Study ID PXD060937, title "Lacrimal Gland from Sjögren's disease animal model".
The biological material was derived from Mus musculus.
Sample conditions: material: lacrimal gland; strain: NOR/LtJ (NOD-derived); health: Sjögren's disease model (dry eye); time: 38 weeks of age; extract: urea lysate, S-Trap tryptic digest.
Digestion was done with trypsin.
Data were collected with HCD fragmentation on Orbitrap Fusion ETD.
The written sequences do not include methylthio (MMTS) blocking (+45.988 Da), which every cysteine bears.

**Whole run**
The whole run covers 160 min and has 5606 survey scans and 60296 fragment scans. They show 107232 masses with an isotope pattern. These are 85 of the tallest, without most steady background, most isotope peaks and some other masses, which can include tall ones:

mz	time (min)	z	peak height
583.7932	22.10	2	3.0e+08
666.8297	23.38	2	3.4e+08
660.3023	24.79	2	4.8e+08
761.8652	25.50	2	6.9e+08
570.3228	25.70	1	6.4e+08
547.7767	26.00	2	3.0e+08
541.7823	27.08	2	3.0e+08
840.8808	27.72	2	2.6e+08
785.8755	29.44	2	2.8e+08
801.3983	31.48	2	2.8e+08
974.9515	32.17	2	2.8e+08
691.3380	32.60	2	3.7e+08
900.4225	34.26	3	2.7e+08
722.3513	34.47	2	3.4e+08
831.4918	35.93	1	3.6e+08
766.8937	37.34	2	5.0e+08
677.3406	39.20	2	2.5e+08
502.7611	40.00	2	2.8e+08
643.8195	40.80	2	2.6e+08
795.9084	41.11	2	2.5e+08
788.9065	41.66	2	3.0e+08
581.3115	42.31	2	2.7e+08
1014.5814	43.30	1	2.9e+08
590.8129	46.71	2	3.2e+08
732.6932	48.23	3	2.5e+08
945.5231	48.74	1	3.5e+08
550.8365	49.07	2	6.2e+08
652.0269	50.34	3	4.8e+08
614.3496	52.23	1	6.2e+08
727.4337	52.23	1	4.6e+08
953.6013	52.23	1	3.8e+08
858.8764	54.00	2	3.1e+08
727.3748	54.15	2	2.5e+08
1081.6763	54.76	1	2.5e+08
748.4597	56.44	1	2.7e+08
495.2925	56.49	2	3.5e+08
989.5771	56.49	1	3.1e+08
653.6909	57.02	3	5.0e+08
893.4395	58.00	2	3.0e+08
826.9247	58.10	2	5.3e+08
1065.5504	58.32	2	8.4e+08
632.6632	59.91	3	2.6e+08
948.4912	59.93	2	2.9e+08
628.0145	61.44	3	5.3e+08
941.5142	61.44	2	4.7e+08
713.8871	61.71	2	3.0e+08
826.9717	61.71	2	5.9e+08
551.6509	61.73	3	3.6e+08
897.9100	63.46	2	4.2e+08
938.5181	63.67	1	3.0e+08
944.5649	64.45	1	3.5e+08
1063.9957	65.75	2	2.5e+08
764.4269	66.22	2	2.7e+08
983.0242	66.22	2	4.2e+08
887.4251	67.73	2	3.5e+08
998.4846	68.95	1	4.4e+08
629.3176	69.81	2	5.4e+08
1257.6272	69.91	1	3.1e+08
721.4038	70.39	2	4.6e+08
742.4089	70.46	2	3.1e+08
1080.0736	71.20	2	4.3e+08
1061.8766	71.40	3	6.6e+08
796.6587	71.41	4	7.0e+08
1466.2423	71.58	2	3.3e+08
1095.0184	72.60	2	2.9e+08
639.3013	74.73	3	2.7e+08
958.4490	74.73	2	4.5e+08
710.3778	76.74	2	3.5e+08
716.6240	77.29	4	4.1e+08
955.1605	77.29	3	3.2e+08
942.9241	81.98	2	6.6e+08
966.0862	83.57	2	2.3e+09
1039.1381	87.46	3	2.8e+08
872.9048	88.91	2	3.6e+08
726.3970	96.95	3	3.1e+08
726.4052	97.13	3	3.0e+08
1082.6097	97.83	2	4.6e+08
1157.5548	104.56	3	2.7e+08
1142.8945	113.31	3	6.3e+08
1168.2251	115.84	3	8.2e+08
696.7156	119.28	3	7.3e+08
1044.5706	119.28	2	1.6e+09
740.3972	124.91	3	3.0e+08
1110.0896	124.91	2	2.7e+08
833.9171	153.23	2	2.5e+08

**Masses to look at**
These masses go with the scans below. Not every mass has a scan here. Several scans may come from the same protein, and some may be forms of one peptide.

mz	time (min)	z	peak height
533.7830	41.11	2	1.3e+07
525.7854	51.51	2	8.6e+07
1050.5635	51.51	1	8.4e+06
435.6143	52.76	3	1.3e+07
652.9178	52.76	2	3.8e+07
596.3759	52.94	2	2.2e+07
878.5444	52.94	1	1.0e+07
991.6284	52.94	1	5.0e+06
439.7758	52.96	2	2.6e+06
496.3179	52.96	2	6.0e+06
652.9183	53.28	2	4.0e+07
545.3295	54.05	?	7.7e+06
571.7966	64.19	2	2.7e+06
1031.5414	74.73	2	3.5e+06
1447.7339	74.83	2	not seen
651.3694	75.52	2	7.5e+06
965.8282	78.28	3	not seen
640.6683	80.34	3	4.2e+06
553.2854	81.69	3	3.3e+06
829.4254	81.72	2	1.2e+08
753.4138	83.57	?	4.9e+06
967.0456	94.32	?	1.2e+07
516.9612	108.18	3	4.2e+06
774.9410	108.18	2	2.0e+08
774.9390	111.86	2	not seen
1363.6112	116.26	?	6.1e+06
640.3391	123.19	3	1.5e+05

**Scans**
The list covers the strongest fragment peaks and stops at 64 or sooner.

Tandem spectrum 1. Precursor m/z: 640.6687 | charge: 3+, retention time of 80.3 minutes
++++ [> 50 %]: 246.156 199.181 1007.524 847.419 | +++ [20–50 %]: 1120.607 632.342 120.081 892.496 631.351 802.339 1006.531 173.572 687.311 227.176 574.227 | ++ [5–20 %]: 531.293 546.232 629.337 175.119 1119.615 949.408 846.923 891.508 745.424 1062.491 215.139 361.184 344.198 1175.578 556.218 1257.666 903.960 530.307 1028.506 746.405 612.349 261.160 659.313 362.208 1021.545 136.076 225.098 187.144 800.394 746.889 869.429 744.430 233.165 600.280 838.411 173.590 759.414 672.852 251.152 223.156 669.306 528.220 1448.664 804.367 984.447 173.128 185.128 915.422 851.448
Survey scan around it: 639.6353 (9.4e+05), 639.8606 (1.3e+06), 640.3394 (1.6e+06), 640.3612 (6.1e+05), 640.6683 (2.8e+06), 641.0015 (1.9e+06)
Sequences that fit:
  IISDFSHLDFITGLN[Deamidated]AR: 99%
Fragment matches:
120.081  imm F
175.119  y1
187.144  int IT-CO
199.181  a2
215.139  int IT
223.156  int HL-CO
225.098  int SH
227.176  b2
233.165  int FI-CO
246.156  y2
251.152  int HL
261.160  int FI
344.198  int FIT-H2O
361.184  y3
362.208  int FIT
531.293  y5
629.337  y11++
632.342  y6
672.852  y12++
745.424  y7
800.394  b7
838.411  y15-H2O++
847.419  y15++
892.496  y8
903.960  y16++
1007.524  y9
1028.506  b9
1120.607  y10
1175.578  b10
1257.666  y11

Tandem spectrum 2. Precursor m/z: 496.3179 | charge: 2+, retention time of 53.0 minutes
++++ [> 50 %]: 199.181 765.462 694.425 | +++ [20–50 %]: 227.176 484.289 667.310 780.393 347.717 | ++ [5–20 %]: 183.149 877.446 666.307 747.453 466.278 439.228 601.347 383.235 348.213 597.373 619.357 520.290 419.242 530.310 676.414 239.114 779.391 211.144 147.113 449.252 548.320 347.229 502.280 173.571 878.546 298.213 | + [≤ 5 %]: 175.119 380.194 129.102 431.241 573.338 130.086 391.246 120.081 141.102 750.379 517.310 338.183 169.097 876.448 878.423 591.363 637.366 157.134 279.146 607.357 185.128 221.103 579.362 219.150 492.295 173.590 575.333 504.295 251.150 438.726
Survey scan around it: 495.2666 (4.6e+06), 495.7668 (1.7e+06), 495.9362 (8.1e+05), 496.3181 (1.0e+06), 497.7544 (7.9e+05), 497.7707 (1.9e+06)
Sequences that fit:
  LIAPIHTVK: 99%
Fragment matches:
129.102  y1-H2O
130.086  y1-NH3
141.102  int AP-CO
147.113  y1
157.134  int IA-CO
169.097  int AP
183.149  int PI-CO
185.128  int IA
199.181  a2
211.144  int PI
221.103  int HT-H2O
227.176  b2
239.114  int HT
251.150  int IH
298.213  b3
338.183  int HTV
347.229  y3
347.717  y6++
383.235  y7++
419.242  int APIH
449.252  int PIHT
466.278  y4-H2O
484.289  y4
548.320  int PIHTV
579.362  y5-H2O
597.373  y5
676.414  y6-H2O
694.425  y6
747.453  y7-H2O
765.462  y7
878.546  y8

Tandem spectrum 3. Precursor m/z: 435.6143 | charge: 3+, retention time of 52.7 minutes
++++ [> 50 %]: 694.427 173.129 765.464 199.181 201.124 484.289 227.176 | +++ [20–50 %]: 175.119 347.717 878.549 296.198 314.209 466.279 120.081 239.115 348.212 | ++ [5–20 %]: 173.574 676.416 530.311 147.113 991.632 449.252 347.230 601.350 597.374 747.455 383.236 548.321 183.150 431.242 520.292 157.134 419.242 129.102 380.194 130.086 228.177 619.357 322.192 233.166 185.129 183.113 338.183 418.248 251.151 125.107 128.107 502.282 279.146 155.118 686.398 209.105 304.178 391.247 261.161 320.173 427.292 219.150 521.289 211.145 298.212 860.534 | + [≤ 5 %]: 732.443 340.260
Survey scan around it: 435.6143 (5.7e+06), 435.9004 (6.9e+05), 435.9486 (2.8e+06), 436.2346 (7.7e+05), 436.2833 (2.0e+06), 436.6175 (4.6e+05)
Compared with scan 2, the neutral mass is about 313.20 Da heavier. The peaks in common include scan 2's y3, y4, y5, y6, y6++, y7, y7++ and y8.
Sequences that fit:
  LSILIAPIHTVK: 99%
Fragment matches:
129.102  y1-H2O
130.086  y1-NH3
147.113  y1
157.134  int IA-CO
173.129  a2
183.113  b2-H2O
183.150  int PI-CO
185.129  int IA
199.181  int IL-CO
201.124  b2
211.145  int PI
227.176  int IL
228.177  int IL M+1
239.115  int HT
251.151  int IH
296.198  b3-H2O
298.212  int LIA
314.209  b3
320.173  int HTV-H2O
338.183  int HTV
340.260  int ILI
347.230  y3
347.717  y6++
383.236  y7++
419.242  int APIH
427.292  b4
449.252  int PIHT
466.279  y4-H2O
484.289  y4
548.321  int PIHTV
597.374  y5
676.416  y6-H2O
694.427  y6
747.455  y7-H2O
765.464  y7
860.534  y8-H2O
878.549  y8
991.632  y9

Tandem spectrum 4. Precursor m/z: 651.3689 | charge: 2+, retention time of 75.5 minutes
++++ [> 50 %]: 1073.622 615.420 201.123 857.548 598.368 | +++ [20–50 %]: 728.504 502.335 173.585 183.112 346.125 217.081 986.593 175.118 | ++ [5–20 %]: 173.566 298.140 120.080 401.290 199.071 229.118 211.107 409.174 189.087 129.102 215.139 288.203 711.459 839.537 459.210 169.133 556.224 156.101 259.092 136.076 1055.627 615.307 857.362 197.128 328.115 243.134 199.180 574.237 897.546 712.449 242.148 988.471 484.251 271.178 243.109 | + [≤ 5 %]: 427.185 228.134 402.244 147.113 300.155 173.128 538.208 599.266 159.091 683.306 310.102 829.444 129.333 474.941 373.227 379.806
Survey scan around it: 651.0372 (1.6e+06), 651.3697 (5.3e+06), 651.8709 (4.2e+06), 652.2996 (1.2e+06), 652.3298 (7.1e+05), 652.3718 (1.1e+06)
Sequences that fit:
  EVSEEILTILR: 99%
Fragment matches:
175.118  y1
189.087  int SE-CO
197.128  int LT-H2O
199.071  int SE-H2O
201.123  a2
211.107  b2-H2O
215.139  int LT
217.081  int SE
229.118  b2
243.134  int EI
259.092  int EE
271.178  y2-NH3
288.203  y2
298.140  b3-H2O
328.115  int SEE-H2O
346.125  int SEE
401.290  y3
427.185  b4-H2O
459.210  int SEEI
502.335  y4
556.224  b5-H2O
574.237  b5
615.420  y5
728.504  y6
839.537  y7-H2O
857.548  y7
986.593  y8
1073.622  y9

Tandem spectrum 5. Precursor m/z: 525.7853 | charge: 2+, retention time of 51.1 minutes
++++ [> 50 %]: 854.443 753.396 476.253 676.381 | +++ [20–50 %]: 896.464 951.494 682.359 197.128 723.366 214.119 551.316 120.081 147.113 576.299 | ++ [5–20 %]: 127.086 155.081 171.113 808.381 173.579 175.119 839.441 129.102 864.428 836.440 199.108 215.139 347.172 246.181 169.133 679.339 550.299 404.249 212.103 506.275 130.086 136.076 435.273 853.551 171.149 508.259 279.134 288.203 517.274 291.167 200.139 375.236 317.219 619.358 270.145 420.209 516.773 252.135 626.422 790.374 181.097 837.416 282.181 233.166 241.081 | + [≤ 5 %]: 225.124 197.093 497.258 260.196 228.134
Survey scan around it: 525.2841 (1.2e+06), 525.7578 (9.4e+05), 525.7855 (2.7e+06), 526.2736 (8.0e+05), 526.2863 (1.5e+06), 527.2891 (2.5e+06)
Sequences that fit:
  VPTAMFSGLK: 99%
Fragment matches:
120.081  imm F
129.102  y1-H2O
130.086  y1-NH3
147.113  y1
169.133  a2
171.113  int GL
181.097  int PT-H2O
197.128  b2
199.108  int PT
252.135  int PTA-H2O
260.196  y2
270.145  int PTA
317.219  y3
404.249  y4
476.253  y9++
517.274  prec-NH3++
551.316  y5
682.359  y6
753.396  y7
836.440  y8-H2O
837.416  y8-NH3
854.443  y8
951.494  y9
Likely interfering peptide: GPGYGIMSIR, 2+, precursor 525.77. Ions: b2 155.081, y1 175.119, b3 212.103, y2 288.203, y3 375.236, y4 506.275, y5 619.358, y6 676.381, y7 839.441, y8 896.464

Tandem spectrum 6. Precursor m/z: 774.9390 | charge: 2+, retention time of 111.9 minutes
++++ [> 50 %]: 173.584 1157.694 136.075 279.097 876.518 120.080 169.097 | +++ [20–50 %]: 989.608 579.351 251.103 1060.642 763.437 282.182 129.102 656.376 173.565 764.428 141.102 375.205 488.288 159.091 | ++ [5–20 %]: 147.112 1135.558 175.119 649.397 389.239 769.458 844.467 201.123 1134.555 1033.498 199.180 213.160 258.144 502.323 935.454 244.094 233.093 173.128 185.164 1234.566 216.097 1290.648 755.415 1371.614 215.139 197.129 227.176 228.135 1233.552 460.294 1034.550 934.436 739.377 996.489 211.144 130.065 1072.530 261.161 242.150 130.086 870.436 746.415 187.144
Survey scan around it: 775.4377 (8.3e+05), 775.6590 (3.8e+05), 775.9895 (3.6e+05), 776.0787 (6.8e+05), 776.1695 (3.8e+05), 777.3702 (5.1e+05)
Sequences that fit:
  YDLPAIINFILEK: 99%
Fragment matches:
120.080  imm F
129.102  y1-H2O
130.086  y1-NH3
136.075  imm Y
141.102  int PA-CO
147.112  y1
169.097  int PA
199.180  int II-CO
211.144  int LP
227.176  int II
228.135  int IN
251.103  a2
258.144  y2-H2O
261.161  int FI
279.097  b2
282.182  int LPA
375.205  int INF
389.239  y3
488.288  int IINF
502.323  y4
579.351  y10++
649.397  y5
656.376  int PAIINF
746.415  y6-NH3
763.437  y6
876.518  y7
989.608  y8
1060.642  y9
1157.694  y10

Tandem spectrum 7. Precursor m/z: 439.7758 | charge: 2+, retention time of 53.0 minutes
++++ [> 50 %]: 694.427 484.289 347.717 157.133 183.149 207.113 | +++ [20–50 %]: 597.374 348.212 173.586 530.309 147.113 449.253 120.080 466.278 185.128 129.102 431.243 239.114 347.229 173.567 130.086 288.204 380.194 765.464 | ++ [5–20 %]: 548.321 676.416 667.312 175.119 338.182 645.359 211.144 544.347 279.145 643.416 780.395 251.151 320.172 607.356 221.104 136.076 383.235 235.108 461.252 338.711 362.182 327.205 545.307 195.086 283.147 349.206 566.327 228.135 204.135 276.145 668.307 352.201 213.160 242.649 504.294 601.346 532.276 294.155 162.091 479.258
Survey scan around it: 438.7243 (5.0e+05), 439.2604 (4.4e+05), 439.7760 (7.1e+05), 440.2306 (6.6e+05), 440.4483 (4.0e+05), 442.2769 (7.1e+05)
Compared with scan 2, the neutral mass is about 113.08 Da lighter. The two peak together, so the shorter may have broken off the longer in the ion source. Shared peaks include scan 2's y1, y3, y4, y5, y6, y6++, y7 and y7++. Shifted by that mass: scan 2's b3 to 185.128 (b2 here).
Sequences that fit:
  IAPIHTVK: 99%
Fragment matches:
129.102  y1-H2O
130.086  y1-NH3
147.113  y1
157.133  a2
183.149  int PI-CO
185.128  b2
211.144  int PI
221.104  int HT-H2O
239.114  int HT
242.649  y4++
251.151  int IH
320.172  int HTV-H2O
338.182  int HTV
338.711  y6-H2O++
347.229  y3
347.717  y6++
352.201  int IHT
383.235  y7++
449.253  int PIHT
466.278  y4-H2O
484.289  y4
548.321  int PIHTV
597.374  y5
676.416  y6-H2O
694.427  y6
765.464  y7

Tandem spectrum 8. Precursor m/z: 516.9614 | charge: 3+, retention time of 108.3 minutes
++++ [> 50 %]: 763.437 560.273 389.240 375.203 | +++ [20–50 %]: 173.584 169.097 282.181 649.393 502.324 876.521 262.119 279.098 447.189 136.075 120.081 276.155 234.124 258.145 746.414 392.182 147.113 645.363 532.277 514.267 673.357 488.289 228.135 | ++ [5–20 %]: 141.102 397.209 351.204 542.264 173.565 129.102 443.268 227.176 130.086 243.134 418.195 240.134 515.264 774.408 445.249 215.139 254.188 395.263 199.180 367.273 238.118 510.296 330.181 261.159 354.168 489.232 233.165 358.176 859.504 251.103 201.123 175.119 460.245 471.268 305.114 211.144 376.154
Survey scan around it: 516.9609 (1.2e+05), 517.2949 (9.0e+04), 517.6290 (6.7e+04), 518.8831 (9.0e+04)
Same neutral mass as scan 6, in a different charge state, but 4 min earlier. The peaks in common include that scan's b2, y1, y3, y4, y5, y6 and y7.
Sequences that fit:
  YDLPAIINFILEK: 99%
Fragment matches:
120.081  imm F
129.102  y1-H2O
130.086  y1-NH3
136.075  imm Y
141.102  int PA-CO
147.113  y1
169.097  int PA
199.180  int II-CO
211.144  int LP
215.139  int LE-CO
227.176  int II
228.135  int IN
233.165  int FI-CO
234.124  int NF-CO
243.134  int LE
251.103  a2
258.145  y2-H2O
261.159  int FI
262.119  int NF
276.155  y2
279.098  b2
282.181  int LPA
375.203  int INF
389.240  y3
392.182  b3
397.209  int DLPA
488.289  int IINF
489.232  b4
502.324  y4
532.277  a5
542.264  b5-H2O
560.273  b5
645.363  a6
649.393  y5
673.357  b6
746.414  y6-NH3
763.437  y6
876.521  y7

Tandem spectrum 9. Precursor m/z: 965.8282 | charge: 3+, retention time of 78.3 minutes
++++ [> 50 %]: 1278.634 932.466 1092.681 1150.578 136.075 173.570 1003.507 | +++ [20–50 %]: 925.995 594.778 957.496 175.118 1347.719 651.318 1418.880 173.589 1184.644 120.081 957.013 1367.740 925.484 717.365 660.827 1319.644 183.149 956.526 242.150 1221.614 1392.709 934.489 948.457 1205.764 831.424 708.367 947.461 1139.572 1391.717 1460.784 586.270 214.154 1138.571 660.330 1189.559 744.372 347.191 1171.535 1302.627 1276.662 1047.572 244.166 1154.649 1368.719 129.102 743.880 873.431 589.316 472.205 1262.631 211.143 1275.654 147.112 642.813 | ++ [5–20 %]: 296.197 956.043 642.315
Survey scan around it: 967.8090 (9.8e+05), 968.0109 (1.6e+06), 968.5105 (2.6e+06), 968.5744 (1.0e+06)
Sequences that fit:
  QIYYAGHSQGTLIALGAFATNQELAEK via the M+1 peak: 99%
Fragment matches:
120.081  imm F
129.102  y1-H2O
136.075  imm Y
147.112  y1
214.154  a2
242.150  b2
347.191  y3
589.316  y5
594.778  b11-H2O++
651.318  b12-H2O++
660.330  b12++
660.827  b12++ M+1
717.365  y6
743.880  b14-NH3++
831.424  y7
932.466  y8
1003.507  y9
1150.578  y10
1221.614  y11
1278.634  y12
1302.627  b12-NH3
1319.644  b12
1391.717  y13
1392.709  y13 M+1

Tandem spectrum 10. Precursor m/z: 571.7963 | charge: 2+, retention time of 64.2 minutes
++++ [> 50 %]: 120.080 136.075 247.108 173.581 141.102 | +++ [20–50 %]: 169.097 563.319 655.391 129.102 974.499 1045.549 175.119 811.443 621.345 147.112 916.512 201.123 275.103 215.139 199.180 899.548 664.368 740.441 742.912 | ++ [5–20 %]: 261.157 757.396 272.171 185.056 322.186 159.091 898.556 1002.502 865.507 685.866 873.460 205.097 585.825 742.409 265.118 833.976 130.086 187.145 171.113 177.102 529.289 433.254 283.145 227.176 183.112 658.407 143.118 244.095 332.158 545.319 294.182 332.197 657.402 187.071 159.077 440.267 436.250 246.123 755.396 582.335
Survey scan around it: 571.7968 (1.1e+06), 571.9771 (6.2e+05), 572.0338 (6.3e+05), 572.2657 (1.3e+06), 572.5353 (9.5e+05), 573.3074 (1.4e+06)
Sequences that fit:
  PAYFTPTAFK: 99%
Fragment matches:
120.080  imm F
129.102  y1-H2O
130.086  y1-NH3
136.075  imm Y
141.102  a2
147.112  y1
169.097  b2
294.182  y2
332.158  b3
545.319  y5-H2O
563.319  y5
664.368  y6
811.443  y7
974.499  y8
1045.549  y9

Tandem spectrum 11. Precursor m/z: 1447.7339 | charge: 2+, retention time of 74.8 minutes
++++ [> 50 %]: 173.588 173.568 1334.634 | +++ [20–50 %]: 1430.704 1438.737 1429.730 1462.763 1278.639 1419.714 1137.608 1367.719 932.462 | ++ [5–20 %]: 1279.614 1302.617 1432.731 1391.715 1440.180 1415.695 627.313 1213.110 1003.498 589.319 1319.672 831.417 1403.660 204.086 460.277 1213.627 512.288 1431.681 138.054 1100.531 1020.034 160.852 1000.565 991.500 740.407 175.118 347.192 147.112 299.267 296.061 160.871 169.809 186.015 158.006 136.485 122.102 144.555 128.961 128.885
Sequences that fit:
  QIYYAGHSQGTLIALGAFATNQELAEK: 90%
Fragment matches:
147.112  y1
347.192  y3
460.277  y4
589.319  y5
831.417  y7
932.462  y8
1003.498  y9
1278.639  y12
1302.617  b12-NH3
1391.715  y13
1415.695  b13-NH3
1432.731  b13
1438.737  prec-H2O++
1462.763  y14

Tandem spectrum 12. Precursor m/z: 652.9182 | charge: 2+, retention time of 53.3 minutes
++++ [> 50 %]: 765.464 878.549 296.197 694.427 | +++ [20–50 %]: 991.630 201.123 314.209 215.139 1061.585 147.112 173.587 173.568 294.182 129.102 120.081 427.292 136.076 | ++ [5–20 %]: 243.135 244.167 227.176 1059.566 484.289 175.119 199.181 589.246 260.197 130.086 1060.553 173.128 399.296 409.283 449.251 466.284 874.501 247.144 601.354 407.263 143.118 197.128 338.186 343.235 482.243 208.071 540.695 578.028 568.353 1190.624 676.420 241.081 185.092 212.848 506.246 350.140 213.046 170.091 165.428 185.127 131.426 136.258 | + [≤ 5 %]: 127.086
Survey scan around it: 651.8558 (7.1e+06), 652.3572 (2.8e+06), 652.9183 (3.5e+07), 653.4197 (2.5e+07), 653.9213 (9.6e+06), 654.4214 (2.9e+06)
Same neutral mass as scan 3, in a different charge state. Recurring here: that scan's b3, b4, y1, y4, y6, y7, y8 and y9.
Sequences that fit:
  LSILIAPIHTVK: 99%
Fragment matches:
129.102  y1-H2O
130.086  y1-NH3
147.112  y1
173.128  a2
185.127  int IA
199.181  int IL-CO
201.123  b2
227.176  int IL
296.197  b3-H2O
314.209  b3
399.296  a4
409.283  b4-H2O
427.292  b4
449.251  int PIHT
484.289  y4
676.420  y6-H2O
694.427  y6
765.464  y7
878.549  y8
991.630  y9

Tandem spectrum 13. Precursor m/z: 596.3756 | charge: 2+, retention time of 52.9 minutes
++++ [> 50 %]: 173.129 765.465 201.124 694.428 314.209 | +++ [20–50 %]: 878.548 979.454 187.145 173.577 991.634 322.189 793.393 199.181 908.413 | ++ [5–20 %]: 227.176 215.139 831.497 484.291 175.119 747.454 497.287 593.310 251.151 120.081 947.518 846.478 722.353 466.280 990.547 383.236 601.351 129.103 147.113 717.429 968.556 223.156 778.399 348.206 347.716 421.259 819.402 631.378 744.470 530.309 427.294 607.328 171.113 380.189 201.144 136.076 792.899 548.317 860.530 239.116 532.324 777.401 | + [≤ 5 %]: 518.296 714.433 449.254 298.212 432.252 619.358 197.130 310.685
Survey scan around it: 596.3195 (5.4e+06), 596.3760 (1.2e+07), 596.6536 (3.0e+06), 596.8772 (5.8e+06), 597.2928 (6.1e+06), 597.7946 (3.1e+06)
Relative to scan 3, the neutral mass is about 113.08 Da lighter. Shared peaks include scan 3's y1, y4, y6, y6++, y7, y7++, y8 and y9. Shifted by that mass: that scan's b3 to 201.124 (b2 here), b4 to 314.209 (b3 here).
Sequences that fit:
  SILIAPIHTVK: 99%
Fragment matches:
129.103  y1-H2O
147.113  y1
173.129  a2
199.181  int IL-CO
201.124  b2
223.156  int IH-CO
227.176  int IL
239.116  int HT
251.151  int IH
298.212  int LIA
314.209  b3
347.716  y6++
348.206  int PIH
383.236  y7++
427.294  b4
449.254  int PIHT
466.280  y4-H2O
484.291  y4
694.428  y6
747.454  y7-H2O
765.465  y7
860.530  y8-H2O
878.548  y8
991.634  y9

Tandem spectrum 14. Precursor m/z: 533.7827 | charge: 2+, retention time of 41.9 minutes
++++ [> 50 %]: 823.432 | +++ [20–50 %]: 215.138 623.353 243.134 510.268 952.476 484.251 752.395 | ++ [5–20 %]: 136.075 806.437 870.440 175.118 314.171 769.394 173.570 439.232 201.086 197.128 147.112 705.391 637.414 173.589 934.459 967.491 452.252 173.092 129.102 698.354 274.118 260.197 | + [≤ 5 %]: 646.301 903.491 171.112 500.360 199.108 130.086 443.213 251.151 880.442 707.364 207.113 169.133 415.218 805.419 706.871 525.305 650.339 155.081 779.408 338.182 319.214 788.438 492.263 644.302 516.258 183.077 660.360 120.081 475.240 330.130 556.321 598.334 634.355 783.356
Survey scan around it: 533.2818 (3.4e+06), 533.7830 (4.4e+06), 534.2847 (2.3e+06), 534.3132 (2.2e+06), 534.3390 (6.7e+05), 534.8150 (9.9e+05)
Compared with scan 5, this peptide measures about 15.99 Da heavier. Recurring here: that scan's b2, y1 and y2. Shifted by that mass, divided by the ion's charge: scan 5's y6 to 698.354, y7 to 769.394, y8 to 870.440, y9 to 967.491, y9++ to 484.251.
Sequences that fit:
  VPTAM[Oxidation]FSGLK: 98%
Fragment matches:
120.081  imm F
129.102  y1-H2O
130.086  y1-NH3
147.112  y1
169.133  a2
197.128  b2
260.197  y2
452.252  y9-CH4SO++
475.240  y9-H2O++
484.251  y9++
634.355  y6-CH4SO
698.354  y6
705.391  y7-CH4SO
769.394  y7
806.437  y8-CH4SO
870.440  y8
903.491  y9-CH4SO
967.491  y9
Likely interfering peptide: LEAEIATYR, 2+, precursor 533.28. Ions: y1 175.118, b2 243.134, b3 314.171, y2 338.182, y3 439.232, b4 443.213, y4 510.268, y5 623.353, y6 752.395, y7 823.432, y8 952.476

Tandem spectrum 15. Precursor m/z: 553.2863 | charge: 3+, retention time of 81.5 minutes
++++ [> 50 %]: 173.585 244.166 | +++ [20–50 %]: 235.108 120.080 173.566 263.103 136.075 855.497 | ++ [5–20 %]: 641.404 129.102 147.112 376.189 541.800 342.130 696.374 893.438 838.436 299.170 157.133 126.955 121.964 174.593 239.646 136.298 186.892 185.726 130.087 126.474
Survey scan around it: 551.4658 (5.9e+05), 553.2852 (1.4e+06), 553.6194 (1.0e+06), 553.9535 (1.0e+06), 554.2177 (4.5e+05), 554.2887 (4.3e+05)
Sequences that fit:
  DFLSNPEDVANLVPK: 90%
Fragment matches:
120.080  imm F
129.102  y1-H2O
130.087  y1-NH3
147.112  y1
235.108  a2
244.166  y2
263.103  b2
299.170  int ANL
342.130  int PED
376.189  b3
641.404  y6
855.497  y8

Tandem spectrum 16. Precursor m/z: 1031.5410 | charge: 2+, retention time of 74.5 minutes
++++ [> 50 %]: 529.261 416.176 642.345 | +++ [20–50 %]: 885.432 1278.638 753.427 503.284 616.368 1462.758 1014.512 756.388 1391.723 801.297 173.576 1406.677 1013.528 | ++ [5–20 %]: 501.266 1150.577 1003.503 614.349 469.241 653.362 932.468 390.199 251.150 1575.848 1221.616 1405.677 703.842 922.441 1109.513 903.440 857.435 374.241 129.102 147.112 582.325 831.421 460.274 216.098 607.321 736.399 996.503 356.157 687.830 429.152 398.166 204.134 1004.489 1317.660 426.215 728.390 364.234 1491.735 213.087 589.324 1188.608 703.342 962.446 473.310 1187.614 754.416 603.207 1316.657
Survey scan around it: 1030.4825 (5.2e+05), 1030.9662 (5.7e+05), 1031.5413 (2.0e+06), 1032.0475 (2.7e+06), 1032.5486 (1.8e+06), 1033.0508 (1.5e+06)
Against scan 11, this peptide measures about 832.39 Da lighter. Recurring here: that scan's y4, y5, y7, y8, y9, y12, y13 and y14.
Sequences that fit:
  SQGTLIALGAFATNQELAEK: 99%
Fragment matches:
129.102  y1-H2O
147.112  y1
216.098  b2
356.157  b4-H2O
460.274  y4
469.241  b5-H2O
582.325  b6-H2O
589.324  y5
653.362  b7-H2O
831.421  y7
932.468  y8
1003.503  y9
1150.577  y10
1221.616  y11
1278.638  y12
1391.723  y13
1462.758  y14
1575.848  y15

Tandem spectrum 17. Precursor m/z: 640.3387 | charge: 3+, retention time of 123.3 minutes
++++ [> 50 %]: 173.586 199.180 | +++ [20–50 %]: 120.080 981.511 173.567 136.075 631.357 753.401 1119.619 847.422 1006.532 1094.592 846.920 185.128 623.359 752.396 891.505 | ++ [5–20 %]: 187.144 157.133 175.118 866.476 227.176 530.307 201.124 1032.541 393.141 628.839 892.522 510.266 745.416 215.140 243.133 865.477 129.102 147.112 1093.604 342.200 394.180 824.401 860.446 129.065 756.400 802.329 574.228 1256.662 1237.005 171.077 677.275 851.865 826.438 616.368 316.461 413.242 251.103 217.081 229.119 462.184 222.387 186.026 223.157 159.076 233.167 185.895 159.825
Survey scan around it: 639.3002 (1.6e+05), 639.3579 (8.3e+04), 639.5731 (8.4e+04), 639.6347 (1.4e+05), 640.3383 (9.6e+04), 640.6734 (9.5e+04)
Relative to scan 1, this peptide measures about 0.99 Da lighter. Shared peaks include that scan's b2 and y1. Moved by the same mass: scan 1's y5 to 530.307, y6 to 631.357, y8 to 891.505, y9 to 1006.532, y10 to 1119.619.
Sequences that fit:
  IISDFSHLDFITGLNAR: 99%
Fragment matches:
120.080  imm F
175.118  y1
199.180  a2
227.176  b2
530.307  y5
628.839  y11++
631.357  y6
846.920  y15++
847.422  y15++ M+1
891.505  y8
1006.532  y9
1119.619  y10
1256.662  y11

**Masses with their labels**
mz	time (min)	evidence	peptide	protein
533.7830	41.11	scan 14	VPTAM[Oxidation]FSGLK	Lipo1
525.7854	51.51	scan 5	VPTAMFSGLK	Lipo1
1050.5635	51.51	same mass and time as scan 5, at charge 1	VPTAMFSGLK	Lipo1
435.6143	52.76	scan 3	LSILIAPIHTVK	Lipo1
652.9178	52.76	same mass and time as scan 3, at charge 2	LSILIAPIHTVK	Lipo1
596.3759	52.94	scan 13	SILIAPIHTVK	Lipo1
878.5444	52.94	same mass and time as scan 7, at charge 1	IAPIHTVK	Lipo1
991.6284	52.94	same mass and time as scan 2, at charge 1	LIAPIHTVK	Lipo1
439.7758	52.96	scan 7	IAPIHTVK	Lipo1
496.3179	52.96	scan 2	LIAPIHTVK	Lipo1
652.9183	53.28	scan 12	LSILIAPIHTVK	Lipo1
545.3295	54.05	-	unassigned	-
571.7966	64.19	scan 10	PAYFTPTAFK	Lipo1
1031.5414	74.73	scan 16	SQGTLIALGAFATNQELAEK	Lipo1
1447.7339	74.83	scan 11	QIYYAGHSQGTLIALGAFATNQELAEK	Lipo1
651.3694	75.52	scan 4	EVSEEILTILR	Lipo1
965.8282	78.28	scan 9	QIYYAGHSQGTLIALGAFATNQELAEK via the M+1 peak	Lipo1
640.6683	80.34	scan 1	IISDFSHLDFITGLN[Deamidated]AR	Lipo1
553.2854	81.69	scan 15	DFLSNPEDVANLVPK	Lipo1
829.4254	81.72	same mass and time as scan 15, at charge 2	DFLSNPEDVANLVPK	Lipo1
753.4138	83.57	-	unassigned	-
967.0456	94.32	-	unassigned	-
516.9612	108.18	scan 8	YDLPAIINFILEK	Lipo1
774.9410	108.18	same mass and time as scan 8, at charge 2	YDLPAIINFILEK	Lipo1
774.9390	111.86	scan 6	YDLPAIINFILEK	Lipo1
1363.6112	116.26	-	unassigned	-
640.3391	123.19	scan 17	IISDFSHLDFITGLNAR	Lipo1

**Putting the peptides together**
- Scans 1, 2, 3, 4, 5, 6, 7, 8, 9, 10, 11, 12, 13, 14, 15, 16 and 17: 12 peptides of Lipase (Lipo1, F6WYC8). These scans cover residues 146-158, 163-189, 192-203, 212-221, 330-354, 363-379 and 381-391 of its 399 residues.